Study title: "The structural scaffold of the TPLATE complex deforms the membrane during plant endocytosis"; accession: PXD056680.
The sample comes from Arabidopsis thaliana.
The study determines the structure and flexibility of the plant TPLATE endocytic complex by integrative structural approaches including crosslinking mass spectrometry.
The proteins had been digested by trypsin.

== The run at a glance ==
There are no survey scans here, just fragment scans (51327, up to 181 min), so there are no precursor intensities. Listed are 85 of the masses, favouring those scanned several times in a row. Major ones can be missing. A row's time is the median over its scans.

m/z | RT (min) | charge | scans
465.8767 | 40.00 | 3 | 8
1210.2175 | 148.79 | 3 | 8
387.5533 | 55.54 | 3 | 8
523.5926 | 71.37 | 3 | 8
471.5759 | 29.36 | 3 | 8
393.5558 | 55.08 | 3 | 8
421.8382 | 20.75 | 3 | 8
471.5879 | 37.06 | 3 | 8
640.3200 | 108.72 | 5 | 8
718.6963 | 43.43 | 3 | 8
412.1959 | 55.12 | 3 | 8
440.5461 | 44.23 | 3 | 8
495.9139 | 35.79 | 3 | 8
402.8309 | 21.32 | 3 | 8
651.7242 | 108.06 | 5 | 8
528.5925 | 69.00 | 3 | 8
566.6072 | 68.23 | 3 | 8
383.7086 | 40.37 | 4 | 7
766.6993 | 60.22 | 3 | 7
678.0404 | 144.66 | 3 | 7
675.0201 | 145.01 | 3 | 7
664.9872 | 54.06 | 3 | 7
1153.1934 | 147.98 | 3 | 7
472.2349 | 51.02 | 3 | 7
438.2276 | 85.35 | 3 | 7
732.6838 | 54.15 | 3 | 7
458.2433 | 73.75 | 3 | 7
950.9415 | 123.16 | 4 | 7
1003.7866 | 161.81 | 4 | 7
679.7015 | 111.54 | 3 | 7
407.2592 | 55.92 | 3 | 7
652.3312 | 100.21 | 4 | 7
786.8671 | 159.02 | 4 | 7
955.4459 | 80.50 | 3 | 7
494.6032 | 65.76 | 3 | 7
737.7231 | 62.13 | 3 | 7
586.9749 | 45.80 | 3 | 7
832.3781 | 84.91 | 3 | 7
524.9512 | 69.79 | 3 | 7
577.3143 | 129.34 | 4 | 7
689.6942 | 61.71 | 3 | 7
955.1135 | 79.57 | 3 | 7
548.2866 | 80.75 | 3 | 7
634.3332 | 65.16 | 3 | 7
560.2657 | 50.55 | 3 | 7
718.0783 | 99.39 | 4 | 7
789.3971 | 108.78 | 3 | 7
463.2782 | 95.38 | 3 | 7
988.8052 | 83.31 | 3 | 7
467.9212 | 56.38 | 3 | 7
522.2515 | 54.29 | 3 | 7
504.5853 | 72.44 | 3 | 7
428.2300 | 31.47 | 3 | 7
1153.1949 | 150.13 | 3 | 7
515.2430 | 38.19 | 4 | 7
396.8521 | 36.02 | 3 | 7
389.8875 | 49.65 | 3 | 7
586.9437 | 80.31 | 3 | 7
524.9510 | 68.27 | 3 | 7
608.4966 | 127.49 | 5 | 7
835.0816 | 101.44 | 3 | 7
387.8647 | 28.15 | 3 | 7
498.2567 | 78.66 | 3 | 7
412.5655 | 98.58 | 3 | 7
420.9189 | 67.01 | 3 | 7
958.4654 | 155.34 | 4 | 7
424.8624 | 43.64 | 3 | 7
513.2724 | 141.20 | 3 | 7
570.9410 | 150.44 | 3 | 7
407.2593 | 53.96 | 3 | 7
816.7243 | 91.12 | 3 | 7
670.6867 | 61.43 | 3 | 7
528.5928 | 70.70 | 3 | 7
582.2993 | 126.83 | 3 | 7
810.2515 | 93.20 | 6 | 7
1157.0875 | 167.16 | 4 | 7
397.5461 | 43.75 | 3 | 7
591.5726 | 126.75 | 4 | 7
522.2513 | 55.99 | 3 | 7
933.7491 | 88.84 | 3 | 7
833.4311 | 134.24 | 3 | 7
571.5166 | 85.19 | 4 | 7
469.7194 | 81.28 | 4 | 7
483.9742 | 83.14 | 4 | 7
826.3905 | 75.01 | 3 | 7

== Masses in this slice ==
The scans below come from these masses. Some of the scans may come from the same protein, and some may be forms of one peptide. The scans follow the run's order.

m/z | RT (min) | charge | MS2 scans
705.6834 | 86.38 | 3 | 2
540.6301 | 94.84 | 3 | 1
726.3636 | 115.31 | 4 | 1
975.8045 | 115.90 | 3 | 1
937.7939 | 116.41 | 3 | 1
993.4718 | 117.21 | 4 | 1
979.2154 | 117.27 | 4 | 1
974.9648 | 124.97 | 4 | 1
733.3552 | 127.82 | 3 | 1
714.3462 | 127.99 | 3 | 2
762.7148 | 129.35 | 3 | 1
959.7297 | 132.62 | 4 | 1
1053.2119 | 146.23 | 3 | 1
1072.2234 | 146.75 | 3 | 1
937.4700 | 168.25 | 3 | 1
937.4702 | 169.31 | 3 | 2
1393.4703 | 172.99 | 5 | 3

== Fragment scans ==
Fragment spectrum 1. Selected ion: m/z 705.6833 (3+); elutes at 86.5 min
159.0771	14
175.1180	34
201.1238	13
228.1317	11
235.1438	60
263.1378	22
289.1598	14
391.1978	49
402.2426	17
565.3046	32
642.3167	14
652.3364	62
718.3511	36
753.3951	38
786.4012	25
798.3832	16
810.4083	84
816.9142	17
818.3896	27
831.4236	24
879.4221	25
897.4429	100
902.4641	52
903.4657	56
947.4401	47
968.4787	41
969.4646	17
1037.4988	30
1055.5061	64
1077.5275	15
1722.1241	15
Marked peaks: 175.1180 is y1 +R | 289.1598 is y2 +N | 402.2426 is y3 +L | 565.3046 is y4 +Y | 652.3364 is y5 +S | 753.3951 is y6 +T | 810.4083 is y7 +G | 897.4429 is y8 +S | 968.4787 is y9 +A | 1055.5061 is y10 +S | 263.1378 is b2 +YV | 391.1978 is b3 +Q | 818.3896 is b7 | 947.4401 is b8 +E | 879.4221 is y8-H2O | 1037.4988 is y10-H2O | 235.1438 is a2 | 159.0771 is int. SA | 201.1238 is int. IS | 228.1317 is int. VQ
Best candidate: YVQLGQEEISASGTSYLNR, probability 99%
From: Regulator of nonsense transcripts 1 homolog (UPF1, Q9FJR0)

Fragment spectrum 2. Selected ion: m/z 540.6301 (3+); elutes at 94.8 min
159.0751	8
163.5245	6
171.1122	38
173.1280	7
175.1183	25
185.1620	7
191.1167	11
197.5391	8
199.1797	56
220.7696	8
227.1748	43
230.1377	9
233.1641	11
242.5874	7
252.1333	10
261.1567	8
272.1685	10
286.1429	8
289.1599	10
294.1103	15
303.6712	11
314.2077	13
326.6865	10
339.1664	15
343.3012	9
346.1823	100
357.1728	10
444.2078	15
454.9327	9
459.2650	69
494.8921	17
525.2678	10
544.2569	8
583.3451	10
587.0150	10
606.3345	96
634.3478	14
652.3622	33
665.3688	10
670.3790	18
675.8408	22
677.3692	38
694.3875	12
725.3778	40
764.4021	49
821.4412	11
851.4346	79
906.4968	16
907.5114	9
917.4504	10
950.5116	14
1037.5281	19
Marked peaks: 175.1183 is y1 +R | 289.1599 is y2 +N | 346.1823 is y3 +G | 459.2650 is y4 +I | 230.1377 is y4^2+ | 606.3345 is y5 +F | 303.6712 is y5^2+ | 677.3692 is y6 +A | 764.4021 is y7 +S | 851.4346 is y8 +S | 950.5116 is y9 +V | 1037.5281 is y10 +S | 227.1748 is b2 +IL | 314.2077 is b3 +S | 583.3451 is b6 +PTA | 670.3790 is b7 +S | 652.3622 is b7-H2O | 199.1797 is a2 | 159.0751 is int. AS | 171.1122 is int. IG | 233.1641 is int. FI-CO | 261.1567 is int. FI | 357.1728 is int. SPTA
Best candidate: ILSPTASVSSAFIGNR, probability 99%
From: At1g20670 (At1g20670, Q9LM88)

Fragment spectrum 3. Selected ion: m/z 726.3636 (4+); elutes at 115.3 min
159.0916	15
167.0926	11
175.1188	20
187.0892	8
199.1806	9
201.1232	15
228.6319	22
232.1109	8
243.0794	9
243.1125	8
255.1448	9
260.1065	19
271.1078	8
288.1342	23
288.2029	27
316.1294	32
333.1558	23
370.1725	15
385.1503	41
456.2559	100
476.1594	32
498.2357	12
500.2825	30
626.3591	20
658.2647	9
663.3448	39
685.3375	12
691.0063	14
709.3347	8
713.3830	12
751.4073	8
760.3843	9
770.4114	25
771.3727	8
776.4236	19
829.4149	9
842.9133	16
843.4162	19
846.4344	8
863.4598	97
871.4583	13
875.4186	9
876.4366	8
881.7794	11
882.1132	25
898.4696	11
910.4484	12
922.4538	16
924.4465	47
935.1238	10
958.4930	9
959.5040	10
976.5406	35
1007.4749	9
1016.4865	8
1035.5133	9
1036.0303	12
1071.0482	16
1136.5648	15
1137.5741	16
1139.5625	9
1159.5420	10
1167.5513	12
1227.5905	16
Marked peaks: 175.1188 is y1 +R | 456.2559 is y4 +PSP | 228.6319 is y4^2+ | 626.3591 is y6 +GL | 770.4114 is y8 +GS | 871.4583 is y9 +T | 958.4930 is y10 +S | 1071.0482 is y20^2+ | 881.7794 is y24^3+ | 935.1238 is y25^3+ +C(+57.02) | 260.1065 is b2 +VC(+57.02) | 842.9133 is b14^2+ | 924.4465 is b15^2+ +Y | 1016.4865 is b17^2+ +PS | 1167.5513 is b21^2+ | 255.1448 is y2-NH3 | 1007.4749 is b17-H2O^2+ | 232.1109 is a2 | 843.4162 is b14^2+ isotope | 882.1132 is y24^3+ isotope | 959.5040 is y10 isotope
Best candidate: VC(+57.02)FFAHANEELRPLYPSTGSGLPSPR, probability 99%
From: Zinc finger CCCH domain-containing protein 56 (At5g12850, Q9LXV4)

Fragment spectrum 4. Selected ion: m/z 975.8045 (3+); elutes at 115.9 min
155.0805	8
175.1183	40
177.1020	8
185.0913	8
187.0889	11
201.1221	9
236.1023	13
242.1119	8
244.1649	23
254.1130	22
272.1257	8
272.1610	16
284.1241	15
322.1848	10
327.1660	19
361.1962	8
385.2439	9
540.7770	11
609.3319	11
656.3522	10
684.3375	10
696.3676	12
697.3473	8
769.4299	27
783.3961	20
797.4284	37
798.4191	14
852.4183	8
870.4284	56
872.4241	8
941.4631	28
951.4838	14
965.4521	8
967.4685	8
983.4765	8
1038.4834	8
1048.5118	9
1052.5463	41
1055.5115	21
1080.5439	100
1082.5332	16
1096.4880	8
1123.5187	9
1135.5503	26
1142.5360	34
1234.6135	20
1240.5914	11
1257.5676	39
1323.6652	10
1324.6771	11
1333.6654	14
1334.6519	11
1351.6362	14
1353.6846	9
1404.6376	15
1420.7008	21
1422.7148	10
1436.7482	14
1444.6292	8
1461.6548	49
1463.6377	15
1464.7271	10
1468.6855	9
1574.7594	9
Marked peaks: 175.1183 is y1 +R | 322.1848 is y2 +F | 609.3319 is y5 +SSL | 696.3676 is y6 +S | 783.3961 is y7 +S | 870.4284 is y8 +S | 941.4631 is y9 +A | 1055.5115 is y10 +N | 1142.5360 is y11 +S | 1257.5676 is y12 +D | 1404.6376 is y13 +F | 1461.6548 is y14 +G | 1574.7594 is y15 +I | 684.3375 is b6 | 797.4284 is b7 +L | 1080.5439 is b10 +PGE | 540.7770 is b10^2+ | 1464.7271 is b14 | 852.4183 is y8-H2O | 1038.4834 is y10-NH3 | 1444.6292 is y14-NH3 | 1333.6654 is b13-H2O | 1334.6519 is b13-NH3 | 656.3522 is a6 | 769.4299 is a7 | 1052.5463 is a10 | 1436.7482 is a14 | 155.0805 is int. PG | 185.0913 is int. PS | 201.1221 is int. SI | 284.1241 is int. PGE
Best candidate: NLVGHYLPGEPSSIGFDSNASSSSSLFR, probability 99%
From: Transcription factor bHLH129 (BHLH129, Q9ZW81)

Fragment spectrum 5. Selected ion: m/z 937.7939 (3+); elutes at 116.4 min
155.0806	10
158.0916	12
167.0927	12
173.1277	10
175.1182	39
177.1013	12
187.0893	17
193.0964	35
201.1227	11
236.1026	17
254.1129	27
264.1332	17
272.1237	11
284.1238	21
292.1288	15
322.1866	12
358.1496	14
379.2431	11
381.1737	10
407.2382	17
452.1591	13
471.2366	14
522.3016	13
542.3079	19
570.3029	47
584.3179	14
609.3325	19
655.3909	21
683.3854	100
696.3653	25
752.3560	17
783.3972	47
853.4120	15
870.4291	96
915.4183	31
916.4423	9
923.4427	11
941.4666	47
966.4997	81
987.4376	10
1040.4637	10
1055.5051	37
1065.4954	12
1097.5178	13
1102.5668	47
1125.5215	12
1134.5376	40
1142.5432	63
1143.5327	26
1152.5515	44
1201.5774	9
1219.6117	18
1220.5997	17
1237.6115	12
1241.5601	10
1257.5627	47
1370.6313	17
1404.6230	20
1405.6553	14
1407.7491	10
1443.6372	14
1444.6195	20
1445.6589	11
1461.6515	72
Against scan 4, this peptide measures about 114.03 Da lighter. Shared peaks include scan 4's y7, y8, y9, y10, y11, y12, y13 and y14. Shifted by that mass: scan 4's b6 to 570.3029 (b5 here), b7 to 683.3854 (b6 here), b10 to 966.4997 (b9 here).
Marked peaks: 175.1182 is y1 +R | 322.1866 is y2 +F | 522.3016 is y4 +SL | 609.3325 is y5 +S | 696.3653 is y6 +S | 783.3972 is y7 +S | 870.4291 is y8 +S | 941.4666 is y9 +A | 471.2366 is y9^2+ | 1055.5051 is y10 +N | 1142.5432 is y11 +S | 1257.5627 is y12 +D | 1404.6230 is y13 +F | 1461.6515 is y14 +G | 407.2382 is b4 | 570.3029 is b5 +Y | 683.3854 is b6 +L | 966.4997 is b9 +PGE | 1237.6115 is b12 +PSS | 158.0916 is y1-NH3 | 853.4120 is y8-NH3 | 1125.5215 is y11-NH3 | 1443.6372 is y14-H2O | 1444.6195 is y14-NH3 | 1219.6117 is b12-H2O | 379.2431 is a4 | 542.3079 is a5 | 655.3909 is a6 | 155.0806 is int. PG | 173.1277 is int. SI-CO | 201.1227 is int. SI | 254.1129 is int. PSS-H2O | 272.1237 is int. PSS | 284.1238 is int. PGE | 358.1496 is int. GHY | 381.1737 is int. PGEP
Best candidate: LVGHYLPGEPSSIGFDSNASSSSSLFR, probability 99%
From: Transcription factor bHLH129 (BHLH129, Q9ZW81)

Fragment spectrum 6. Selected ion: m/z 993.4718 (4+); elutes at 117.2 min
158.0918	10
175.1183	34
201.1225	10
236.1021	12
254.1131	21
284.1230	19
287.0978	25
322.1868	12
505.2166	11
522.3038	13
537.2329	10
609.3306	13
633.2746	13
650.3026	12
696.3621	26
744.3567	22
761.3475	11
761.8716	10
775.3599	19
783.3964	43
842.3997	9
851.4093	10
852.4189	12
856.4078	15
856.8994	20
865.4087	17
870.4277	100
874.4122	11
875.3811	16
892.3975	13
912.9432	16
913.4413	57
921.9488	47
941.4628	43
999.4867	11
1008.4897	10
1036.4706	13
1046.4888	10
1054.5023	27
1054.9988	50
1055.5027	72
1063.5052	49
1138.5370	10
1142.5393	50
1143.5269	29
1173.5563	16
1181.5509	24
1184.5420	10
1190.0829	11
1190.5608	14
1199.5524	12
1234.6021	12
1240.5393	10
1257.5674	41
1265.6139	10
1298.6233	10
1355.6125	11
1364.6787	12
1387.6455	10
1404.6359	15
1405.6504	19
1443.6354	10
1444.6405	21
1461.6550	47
Marked peaks: no assignments
Best candidate: unassigned

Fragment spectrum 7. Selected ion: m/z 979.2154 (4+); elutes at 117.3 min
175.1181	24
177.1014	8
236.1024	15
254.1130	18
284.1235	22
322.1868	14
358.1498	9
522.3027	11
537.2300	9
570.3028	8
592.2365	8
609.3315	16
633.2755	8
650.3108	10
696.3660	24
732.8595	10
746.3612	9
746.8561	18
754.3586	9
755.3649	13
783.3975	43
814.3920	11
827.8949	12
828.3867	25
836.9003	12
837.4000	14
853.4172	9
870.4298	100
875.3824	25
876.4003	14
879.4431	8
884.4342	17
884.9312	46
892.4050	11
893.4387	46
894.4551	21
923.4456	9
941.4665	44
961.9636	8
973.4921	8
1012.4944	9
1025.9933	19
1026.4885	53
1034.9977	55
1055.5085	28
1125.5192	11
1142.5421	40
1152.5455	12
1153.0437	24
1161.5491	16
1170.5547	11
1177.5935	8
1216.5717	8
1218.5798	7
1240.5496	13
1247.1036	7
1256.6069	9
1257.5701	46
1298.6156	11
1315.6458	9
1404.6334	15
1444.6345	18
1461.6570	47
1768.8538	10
Against scan 4, the neutral mass is about 988.44 Da heavier. The peaks in common include that scan's y7, y8, y9, y10, y11, y12, y13 and y14. Moved by the same mass, divided by the ion's charge: that scan's b10^2+ to 1034.9977 (b18^2+ here).
Marked peaks: 175.1181 is y1 +R | 322.1868 is y2 +F | 522.3027 is y4 +SL | 609.3315 is y5 +S | 696.3660 is y6 +S | 783.3975 is y7 +S | 870.4298 is y8 +S | 941.4665 is y9 +A | 1055.5085 is y10 +N | 1142.5421 is y11 +S | 1257.5701 is y12 +D | 1404.6334 is y13 +F | 1461.6570 is y14 +G | 892.4050 is b7 | 1216.5717 is b10 +PNL | 1315.6458 is b11 +V | 755.3649 is b13^2+ +GH | 836.9003 is b14^2+ +Y | 893.4387 is b15^2+ +L | 1034.9977 is b18^2+ +PGE | 1170.5547 is b21^2+ +PSS | 837.4000 is b23^3+ +IG | 1125.5192 is y11-NH3 | 1240.5496 is y12-NH3 | 1444.6345 is y14-NH3 | 633.2755 is b5-NH3 | 875.3824 is b7-NH3 | 1298.6156 is b11-NH3 | 746.3612 is b13-H2O^2+ | 746.8561 is b13-NH3^2+ | 827.8949 is b14-H2O^2+ | 828.3867 is b14-NH3^2+ | 1768.8538 is b15-NH3 | 884.4342 is b15-H2O^2+ | 884.9312 is b15-NH3^2+ | 961.9636 is b17-NH3^2+ | 1025.9933 is b18-H2O^2+ | 1026.4885 is b18-NH3^2+ | 1161.5491 is b21-H2O^2+ | 1218.5798 is b22-NH3^2+ | 1247.1036 is b23-NH3^2+ | 284.1235 is int. PGE | 358.1498 is int. GHY
Best candidate: QQQHQQNPNLVGHYLPGEPSSIGFDSNASSSSSLFR, probability 99%
From: Transcription factor bHLH129 (BHLH129, Q9ZW81)

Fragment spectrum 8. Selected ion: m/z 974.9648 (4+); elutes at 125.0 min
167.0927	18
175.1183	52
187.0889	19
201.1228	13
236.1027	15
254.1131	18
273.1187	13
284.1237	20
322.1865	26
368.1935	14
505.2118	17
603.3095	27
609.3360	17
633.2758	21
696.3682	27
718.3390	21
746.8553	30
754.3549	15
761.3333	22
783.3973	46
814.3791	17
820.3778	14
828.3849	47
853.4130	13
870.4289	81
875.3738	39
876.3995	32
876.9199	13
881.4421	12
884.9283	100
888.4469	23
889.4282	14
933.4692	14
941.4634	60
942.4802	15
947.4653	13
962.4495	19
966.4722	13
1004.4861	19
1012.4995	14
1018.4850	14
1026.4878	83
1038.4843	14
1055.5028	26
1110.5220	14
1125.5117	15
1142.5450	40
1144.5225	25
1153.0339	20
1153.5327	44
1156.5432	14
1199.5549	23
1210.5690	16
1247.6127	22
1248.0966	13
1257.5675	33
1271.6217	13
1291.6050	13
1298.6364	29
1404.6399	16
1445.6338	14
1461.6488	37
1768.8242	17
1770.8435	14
Compared with scan 7, the neutral mass is about 17.00 Da lighter. The peaks in common include scan 7's y7, y8, y9, y10, y11, y12, y13 and y14. Shifted by that mass, divided by the ion's charge: scan 7's b10 to 1199.5549, b11 to 1298.6364, b13^2+ to 746.8553, b14^2+ to 828.3849, b15^2+ to 884.9283.
Marked peaks: 175.1183 is y1 +R | 322.1865 is y2 +F | 609.3360 is y5 +SSL | 696.3682 is y6 +S | 783.3973 is y7 +S | 870.4289 is y8 +S | 941.4634 is y9 +A | 1055.5028 is y10 +N | 1142.5450 is y11 +S | 1257.5675 is y12 +D | 1404.6399 is y13 +F | 1461.6488 is y14 +G | 505.2118 is b4 | 633.2758 is b5 +Q | 761.3333 is b6 +Q | 875.3738 is b7 +N | 1199.5549 is b10 +PNL | 1298.6364 is b11 +V | 746.8553 is b13^2+ +GH | 828.3849 is b14^2+ +Y | 1768.8242 is b15 +L | 884.9283 is b15^2+ | 1026.4878 is b18^2+ +PGE | 853.4130 is y8-NH3 | 1038.4843 is y10-NH3 | 1125.5117 is y11-NH3 | 1291.6050 is y25-NH3^2+ | 1153.0339 is b21-H2O^2+ | 1153.5327 is b21-NH3^2+ | 201.1228 is int. SI | 273.1187 is int. SNA | 284.1237 is int. PGE
Best candidate: (-17.03)-QQQHQQNPNLVGHYLPGEPSSIGFDSNASSSSSLFR, probability 99%
From: Transcription factor bHLH129 (BHLH129, Q9ZW81)

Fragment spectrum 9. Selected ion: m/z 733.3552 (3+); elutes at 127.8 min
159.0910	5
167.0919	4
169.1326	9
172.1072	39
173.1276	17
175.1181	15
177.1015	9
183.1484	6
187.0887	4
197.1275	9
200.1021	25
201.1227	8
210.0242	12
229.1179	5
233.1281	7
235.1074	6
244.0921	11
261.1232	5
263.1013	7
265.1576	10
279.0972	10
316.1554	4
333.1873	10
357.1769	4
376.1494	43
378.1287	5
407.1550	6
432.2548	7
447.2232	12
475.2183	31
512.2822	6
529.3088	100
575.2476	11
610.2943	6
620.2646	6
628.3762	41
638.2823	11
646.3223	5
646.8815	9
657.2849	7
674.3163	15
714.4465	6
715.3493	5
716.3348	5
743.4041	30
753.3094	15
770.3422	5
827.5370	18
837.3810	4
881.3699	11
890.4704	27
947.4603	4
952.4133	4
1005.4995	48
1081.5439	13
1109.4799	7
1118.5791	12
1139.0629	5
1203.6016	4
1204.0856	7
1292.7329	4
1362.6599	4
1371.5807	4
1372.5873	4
Marked peaks: 175.1181 is y1 +R | 333.1873 is y3 +GT | 432.2548 is y4 +V | 529.3088 is y5 +P | 265.1576 is y5^2+ | 628.3762 is y6 +V | 743.4041 is y7 +D | 890.4704 is y8 +F | 1005.4995 is y9 +D | 1118.5791 is y10 +L | 200.1021 is b2 +(+57.02)-AA | 575.2476 is b5 +PYD | 674.3163 is b6 +V | 837.3810 is b7 +Y | 952.4133 is b8 +D | 512.2822 is y5-NH3 | 172.1072 is a2 | 646.3223 is a6 | 169.1326 is int. VP-CO | 197.1275 is int. VP | 201.1227 is int. LD-CO | 229.1179 is int. LD | 233.1281 is int. PY-CO | 235.1074 is int. DF-CO | 244.0921 is int. DQ | 261.1232 is int. PY | 263.1013 is int. DF | 279.0972 is int. YD | 357.1769 is int. DQL | 376.1494 is int. PYD | 378.1287 is int. DFD | 407.1550 is int. YDQ | 475.2183 is int. PYDV | 638.2823 is int. PYDVY | 753.3094 is int. PYDVYD
Best candidate: (+57.02)-AAPYDVYDQLDFDVPVGTR, probability 65%; else something else, probability 35%
From: NADH dehydrogenase [ubiquinone] iron-sulfur protein 2 (NAD7, P93306), if the peptide is right

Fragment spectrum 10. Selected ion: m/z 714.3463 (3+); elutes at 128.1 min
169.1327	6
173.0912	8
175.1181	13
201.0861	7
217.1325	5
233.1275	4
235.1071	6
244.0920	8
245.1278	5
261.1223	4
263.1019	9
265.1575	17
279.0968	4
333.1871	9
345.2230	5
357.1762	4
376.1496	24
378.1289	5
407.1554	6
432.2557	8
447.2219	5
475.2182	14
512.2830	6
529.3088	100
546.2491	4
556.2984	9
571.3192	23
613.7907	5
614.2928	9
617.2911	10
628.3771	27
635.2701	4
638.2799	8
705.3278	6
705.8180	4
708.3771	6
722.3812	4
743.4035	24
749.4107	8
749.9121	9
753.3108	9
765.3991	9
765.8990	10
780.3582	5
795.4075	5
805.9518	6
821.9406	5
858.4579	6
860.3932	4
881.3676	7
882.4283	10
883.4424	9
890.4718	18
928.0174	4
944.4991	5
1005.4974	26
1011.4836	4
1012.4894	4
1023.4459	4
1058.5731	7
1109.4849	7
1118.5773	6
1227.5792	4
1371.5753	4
Marked peaks: 175.1181 is y1 +R | 333.1871 is y3 +GT | 432.2557 is y4 +V | 529.3088 is y5 +P | 265.1575 is y5^2+ | 628.3771 is y6 +V | 743.4035 is y7 +D | 890.4718 is y8 +F | 1005.4974 is y9 +D | 1118.5773 is y10 +L | 617.2911 is b6 | 780.3582 is b7 +Y | 1023.4459 is b9 +DQ | 512.2830 is y5-NH3 | 233.1275 is int. PY-CO | 235.1071 is int. DF-CO | 244.0920 is int. DQ | 261.1223 is int. PY | 263.1019 is int. DF | 279.0968 is int. YD | 357.1762 is int. DQL | 376.1496 is int. PYD | 378.1289 is int. DFD | 407.1554 is int. YDQ | 475.2182 is int. PYDV | 638.2799 is int. PYDVY | 753.3108 is int. PYDVYD
Best candidate: AAPYDVYDQLDFDVPVGTR, probability 99%
From: NADH dehydrogenase [ubiquinone] iron-sulfur protein 2 (NAD7, P93306)

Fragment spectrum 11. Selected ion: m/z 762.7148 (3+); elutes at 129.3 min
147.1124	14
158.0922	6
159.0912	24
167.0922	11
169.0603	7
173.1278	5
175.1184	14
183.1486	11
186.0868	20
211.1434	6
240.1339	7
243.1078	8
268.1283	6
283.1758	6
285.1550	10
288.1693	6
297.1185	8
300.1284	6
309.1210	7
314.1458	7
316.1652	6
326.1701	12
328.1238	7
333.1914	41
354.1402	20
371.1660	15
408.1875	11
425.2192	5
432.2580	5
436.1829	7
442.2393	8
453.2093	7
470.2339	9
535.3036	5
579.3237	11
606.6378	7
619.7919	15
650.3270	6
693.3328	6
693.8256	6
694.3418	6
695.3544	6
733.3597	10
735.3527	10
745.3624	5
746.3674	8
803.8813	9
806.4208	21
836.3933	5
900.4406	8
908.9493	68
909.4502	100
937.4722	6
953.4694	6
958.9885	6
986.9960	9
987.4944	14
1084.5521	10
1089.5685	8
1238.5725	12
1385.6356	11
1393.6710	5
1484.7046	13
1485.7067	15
Marked peaks: 147.1124 is y1 +K | 333.1914 is y2 +W | 432.2580 is y3 +V | 579.3237 is y4 +F | 1084.5521 is y9 | 746.3674 is y12^2+ +VNH(+57.02) | 803.8813 is y13^2+ +D | 908.9493 is y15^2+ +PI | 986.9960 is y17^2+ +GV | 186.0868 is b2 +AN | 314.1458 is b3 +Q | 371.1660 is b4 +G | 470.2339 is b5 +V | 316.1652 is y2-NH3 | 900.4406 is y15-NH3^2+ | 169.0603 is b2-NH3 | 297.1185 is b3-NH3 | 354.1402 is b4-NH3 | 453.2093 is b5-NH3 | 158.0922 is a2 | 442.2393 is a5 | 183.1486 is int. PI-CO | 211.1434 is int. PI | 243.1078 is int. NQ | 285.1550 is int. QGV | 300.1284 is int. NQG | 326.1701 is int. PID | 733.3597 is int. PIDVNH(+57.02) | 159.0912 is Imm-W | 909.4502 is y15^2+ isotope | 987.4944 is y17^2+ isotope
Best candidate: ANQGVPIDVNH(+57.02)GFSVDFVWK, probability 45%; else ANQGVPIDVNHGFSVD(+57.02)FVWK, probability 25%; else something else, probability 30%
From: Regulator of nonsense transcripts 1 homolog (UPF1, Q9FJR0), if the peptide is right

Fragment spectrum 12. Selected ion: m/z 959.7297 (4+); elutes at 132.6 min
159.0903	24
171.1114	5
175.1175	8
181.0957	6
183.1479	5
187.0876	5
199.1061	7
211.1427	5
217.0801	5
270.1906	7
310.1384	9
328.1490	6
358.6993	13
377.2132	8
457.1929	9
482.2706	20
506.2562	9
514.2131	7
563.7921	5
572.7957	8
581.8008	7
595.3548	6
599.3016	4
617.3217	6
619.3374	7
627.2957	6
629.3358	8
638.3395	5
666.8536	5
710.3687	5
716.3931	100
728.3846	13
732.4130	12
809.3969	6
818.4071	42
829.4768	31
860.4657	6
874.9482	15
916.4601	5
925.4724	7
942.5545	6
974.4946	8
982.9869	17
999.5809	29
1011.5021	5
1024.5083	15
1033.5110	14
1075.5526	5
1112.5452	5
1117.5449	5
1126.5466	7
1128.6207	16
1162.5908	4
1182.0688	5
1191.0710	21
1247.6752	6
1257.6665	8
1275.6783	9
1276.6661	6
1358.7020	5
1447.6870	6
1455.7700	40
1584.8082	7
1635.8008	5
Marked peaks: 175.1175 is y1 +R | 377.2132 is y3 +TT | 506.2562 is y4 +E | 619.3374 is y5 +L | 716.3931 is y6 +P | 358.6993 is y6^2+ | 829.4768 is y7 +L | 942.5545 is y8 +L | 999.5809 is y9 +G | 1128.6207 is y10 +E | 1257.6665 is y11 +E | 629.3358 is y11^2+ | 1358.7020 is y12 +T | 1455.7700 is y13 +P | 728.3846 is y13^2+ | 1584.8082 is y14 +E | 270.1906 is b2 +RI | 482.2706 is b4 +PD | 595.3548 is b5 +L | 732.4130 is b6 +H | 860.4657 is b7 +Q | 1075.5526 is b9 +NT | 1162.5908 is b10 +S | 581.8008 is b10^2+ | 1275.6783 is b11 +I | 638.3395 is b11^2+ | 666.8536 is b12^2+ +G | 710.3687 is b13^2+ +S | 1635.8008 is b15 +TD | 818.4071 is b15^2+ | 874.9482 is b16^2+ +I | 925.4724 is b17^2+ +T | 617.3217 is b17^3+ | 982.9869 is b18^2+ +D | 1033.5110 is b19^2+ +T | 1126.5466 is b20^2+ +W | 1191.0710 is b21^2+ +E | 1447.6870 is b26^2+ | 572.7957 is b10-H2O^2+ | 809.3969 is b15-H2O^2+ | 916.4601 is b17-H2O^2+ | 1024.5083 is b19-H2O^2+ | 1117.5449 is b20-H2O^2+ | 1182.0688 is b21-H2O^2+ | 1247.6752 is a11 | 171.1114 is int. IG | 181.0957 is int. PT-H2O | 183.1479 is int. IP-CO | 199.1061 is int. PT | 211.1427 is int. IP | 217.0801 is int. TD | 310.1384 is int. EPT-H2O | 328.1490 is int. EPT | 457.1929 is int. EPTE | 514.2131 is int. PTEEG | 627.2957 is int. PTEEGL | 159.0903 is Imm-W
Best candidate: RIPDLHQNTSIGSTDITDTWEPTEEGLLPLETTR, probability 99%
From: DNA/RNA-binding protein Alba-like domain-containing protein (AN1_LOCUS6637, A0A654EPD5)

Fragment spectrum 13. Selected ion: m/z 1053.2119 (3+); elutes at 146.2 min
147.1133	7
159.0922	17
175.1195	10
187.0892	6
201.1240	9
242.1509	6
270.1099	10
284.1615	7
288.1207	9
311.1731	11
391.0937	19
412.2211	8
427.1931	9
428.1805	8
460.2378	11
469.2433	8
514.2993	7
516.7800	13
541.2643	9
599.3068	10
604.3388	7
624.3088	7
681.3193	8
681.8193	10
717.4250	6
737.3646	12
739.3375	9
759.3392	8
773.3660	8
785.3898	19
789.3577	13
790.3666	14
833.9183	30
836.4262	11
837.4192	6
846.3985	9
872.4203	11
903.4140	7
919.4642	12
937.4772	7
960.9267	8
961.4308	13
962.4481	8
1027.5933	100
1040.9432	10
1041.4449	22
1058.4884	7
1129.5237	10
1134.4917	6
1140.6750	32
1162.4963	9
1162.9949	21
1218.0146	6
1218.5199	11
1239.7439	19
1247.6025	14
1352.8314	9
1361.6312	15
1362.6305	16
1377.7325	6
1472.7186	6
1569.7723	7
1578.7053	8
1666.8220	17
Marked peaks: 175.1195 is y1 +R | 604.3388 is y6 | 717.4250 is y7 +L | 1027.5933 is y10 +PNV | 514.2993 is y10^2+ | 1140.6750 is y11 +I | 1239.7439 is y12 +V | 1352.8314 is y13 +L | 599.3068 is b6 | 759.3392 is b7 +C(+57.02) | 872.4203 is b8 +I | 1058.4884 is b10 +GE | 1129.5237 is b11 +A | 311.1731 is int. PNV | 427.1931 is int. PSNQ
Best candidate: LADEAVC(+57.02)IGEAPSNQSYLVIPNVLSAAISR, probability 90%
From: Biotin carboxylase, chloroplastic (CAC2, O04983)

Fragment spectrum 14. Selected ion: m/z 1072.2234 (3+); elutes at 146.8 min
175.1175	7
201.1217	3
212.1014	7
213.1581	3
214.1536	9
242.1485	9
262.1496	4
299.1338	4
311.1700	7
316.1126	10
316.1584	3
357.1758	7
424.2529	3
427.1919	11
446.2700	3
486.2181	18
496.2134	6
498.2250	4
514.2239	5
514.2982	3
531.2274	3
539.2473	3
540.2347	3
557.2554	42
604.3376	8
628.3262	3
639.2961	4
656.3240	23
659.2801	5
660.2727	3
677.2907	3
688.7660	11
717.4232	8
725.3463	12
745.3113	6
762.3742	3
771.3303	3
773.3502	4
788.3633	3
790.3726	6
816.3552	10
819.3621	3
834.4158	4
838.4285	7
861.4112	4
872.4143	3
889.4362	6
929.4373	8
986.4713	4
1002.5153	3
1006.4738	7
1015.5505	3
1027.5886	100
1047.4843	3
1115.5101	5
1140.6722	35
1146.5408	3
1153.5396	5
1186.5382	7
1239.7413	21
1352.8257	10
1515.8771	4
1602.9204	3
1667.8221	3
Against scan 13, this peptide measures about 57.03 Da heavier. Recurring here: scan 13's y1, y6, y7, y10, y10^2+, y11, y12 and y13. Moved by the same mass: scan 13's b7 to 816.3552, b8 to 929.4373, b10 to 1115.5101, b11 to 1186.5382.
Marked peaks: 175.1175 is y1 +R | 262.1496 is y2 +S | 446.2700 is y4 +AI | 604.3376 is y6 +SA | 717.4232 is y7 +L | 1027.5886 is y10 +PNV | 514.2982 is y10^2+ | 1140.6722 is y11 +I | 1239.7413 is y12 +V | 1352.8257 is y13 +L | 1515.8771 is y14 +Y | 1602.9204 is y15 +S | 242.1485 is b2 +(+57.02)-LA | 357.1758 is b3 +D | 486.2181 is b4 +E | 557.2554 is b5 +A | 656.3240 is b6 +V | 816.3552 is b7 +C(+57.02) | 929.4373 is b8 +I | 1115.5101 is b10 +GE | 1186.5382 is b11 +A | 539.2473 is b5-H2O | 214.1536 is a2 | 628.3262 is a6 | 788.3633 is a7 | 201.1217 is int. LS | 212.1014 is int. PN | 213.1581 is int. LV | 299.1338 is int. PSN | 311.1700 is int. PNV | 316.1126 is int. ADE | 424.2529 is int. VIPN | 427.1919 is int. PSNQ | 514.2239 is int. PSNQS | 677.2907 is int. PSNQSY
Best candidate: (+57.02)-LADEAVC(+57.02)IGEAPSNQSYLVIPNVLSAAISR, probability 75%; else something else, probability 25%
From: Biotin carboxylase, chloroplastic (CAC2, O04983), if the peptide is right

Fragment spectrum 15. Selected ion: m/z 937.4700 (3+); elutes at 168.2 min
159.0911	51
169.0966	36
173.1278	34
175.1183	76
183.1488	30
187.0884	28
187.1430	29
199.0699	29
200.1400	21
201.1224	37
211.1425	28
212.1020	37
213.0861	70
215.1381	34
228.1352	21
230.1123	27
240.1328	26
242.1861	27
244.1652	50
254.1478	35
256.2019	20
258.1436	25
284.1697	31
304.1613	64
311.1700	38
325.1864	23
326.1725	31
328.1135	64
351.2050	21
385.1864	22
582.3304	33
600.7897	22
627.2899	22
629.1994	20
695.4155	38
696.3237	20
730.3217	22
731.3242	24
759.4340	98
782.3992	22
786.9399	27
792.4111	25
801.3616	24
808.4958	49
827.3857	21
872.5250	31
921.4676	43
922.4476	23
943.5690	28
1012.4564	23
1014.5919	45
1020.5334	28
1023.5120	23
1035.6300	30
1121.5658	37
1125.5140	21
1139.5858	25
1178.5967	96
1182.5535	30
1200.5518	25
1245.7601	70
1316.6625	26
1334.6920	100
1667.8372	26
Marked peaks: no assignments
Best candidate: none found

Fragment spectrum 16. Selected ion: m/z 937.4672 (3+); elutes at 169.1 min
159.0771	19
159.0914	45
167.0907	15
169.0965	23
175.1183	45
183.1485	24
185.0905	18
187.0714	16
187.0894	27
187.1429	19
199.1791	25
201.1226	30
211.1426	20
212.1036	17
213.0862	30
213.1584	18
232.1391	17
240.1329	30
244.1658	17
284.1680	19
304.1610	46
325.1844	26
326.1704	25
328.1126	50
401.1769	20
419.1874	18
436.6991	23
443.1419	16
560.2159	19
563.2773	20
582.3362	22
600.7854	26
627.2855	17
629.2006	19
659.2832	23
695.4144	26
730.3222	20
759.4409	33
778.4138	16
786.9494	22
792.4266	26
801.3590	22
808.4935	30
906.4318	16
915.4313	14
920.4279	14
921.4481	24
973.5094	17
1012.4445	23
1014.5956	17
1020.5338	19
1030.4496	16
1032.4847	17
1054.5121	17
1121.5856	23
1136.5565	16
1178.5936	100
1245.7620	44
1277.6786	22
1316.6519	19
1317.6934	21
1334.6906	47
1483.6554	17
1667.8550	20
Marked peaks: 175.1183 is y1 +R | 304.1610 is y2 +E | 419.1874 is y3 +D | 792.4266 is y6 +FLL | 1020.5338 is y8 +VE | 1121.5856 is y9 +T | 1178.5936 is y10 +G | 1277.6786 is y11 +V | 1334.6906 is y12 +G | 1667.8550 is y15 +GYI | 560.2159 is b6 | 659.2832 is b7 +V | 730.3222 is b8 +A | 801.3590 is b9 +A | 1030.4496 is b12 +AAS | 401.1769 is y3-H2O | 1317.6934 is y12-NH3 | 1012.4445 is b12-H2O
Best candidate: (+43.01)-AMGDAAVAAAASIGYIGVGTVEFLLDER, probability 55%; else something else, probability 45%
From: Biotin carboxylase, chloroplastic (CAC2, O04983), if the peptide is right

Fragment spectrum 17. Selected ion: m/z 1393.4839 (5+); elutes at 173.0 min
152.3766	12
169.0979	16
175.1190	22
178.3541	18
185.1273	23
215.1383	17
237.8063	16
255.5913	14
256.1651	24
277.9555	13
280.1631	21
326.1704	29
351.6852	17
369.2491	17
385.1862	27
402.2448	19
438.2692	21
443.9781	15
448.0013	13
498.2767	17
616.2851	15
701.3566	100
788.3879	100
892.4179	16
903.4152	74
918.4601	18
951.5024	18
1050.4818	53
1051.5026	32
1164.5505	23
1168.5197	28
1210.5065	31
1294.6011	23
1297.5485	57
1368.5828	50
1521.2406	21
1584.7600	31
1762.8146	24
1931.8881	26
Marked peaks: no assignments
Best candidate: no peptide assigned

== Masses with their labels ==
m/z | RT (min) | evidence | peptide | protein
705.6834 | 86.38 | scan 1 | YVQLGQEEISASGTSYLNR | UPF1
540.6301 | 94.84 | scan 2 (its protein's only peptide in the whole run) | ILSPTASVSSAFIGNR | At1g20670 (Q9LM88) (rests on one peptide)
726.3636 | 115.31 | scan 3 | VC(+57.02)FFAHANEELRPLYPSTGSGLPSPR | At5g12850
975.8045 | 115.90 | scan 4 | NLVGHYLPGEPSSIGFDSNASSSSSLFR | BHLH129
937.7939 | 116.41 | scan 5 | LVGHYLPGEPSSIGFDSNASSSSSLFR | BHLH129
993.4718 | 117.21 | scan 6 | no label | -
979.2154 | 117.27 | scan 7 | QQQHQQNPNLVGHYLPGEPSSIGFDSNASSSSSLFR | BHLH129
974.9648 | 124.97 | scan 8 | (-17.03)-QQQHQQNPNLVGHYLPGEPSSIGFDSNASSSSSLFR | BHLH129
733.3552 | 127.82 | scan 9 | (+57.02)-AAPYDVYDQLDFDVPVGTR (uncertain) | NAD7, if the peptide is right
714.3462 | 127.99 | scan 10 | AAPYDVYDQLDFDVPVGTR | NAD7
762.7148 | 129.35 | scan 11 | ANQGVPIDVNH(+57.02)GFSVDFVWK (only a guess) | UPF1, if the peptide is right
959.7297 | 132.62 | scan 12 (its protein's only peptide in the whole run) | RIPDLHQNTSIGSTDITDTWEPTEEGLLPLETTR | DNA/RNA-binding protein Alba-like domain-containing protein (A0A654EPD5) (rests on one peptide)
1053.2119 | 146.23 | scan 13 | LADEAVC(+57.02)IGEAPSNQSYLVIPNVLSAAISR | CAC2
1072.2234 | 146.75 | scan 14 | (+57.02)-LADEAVC(+57.02)IGEAPSNQSYLVIPNVLSAAISR (uncertain) | CAC2, if the peptide is right
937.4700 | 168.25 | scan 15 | no label | -
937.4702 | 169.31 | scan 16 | (+43.01)-AMGDAAVAAAASIGYIGVGTVEFLLDER (uncertain) | CAC2, if the peptide is right
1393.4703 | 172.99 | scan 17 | no label | -

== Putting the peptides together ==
- Scans 4, 5, 7 and 8: 3 peptides of Transcription factor bHLH129 (BHLH129, Q9ZW81). These scans cover residues 49-84 of its 297 residues.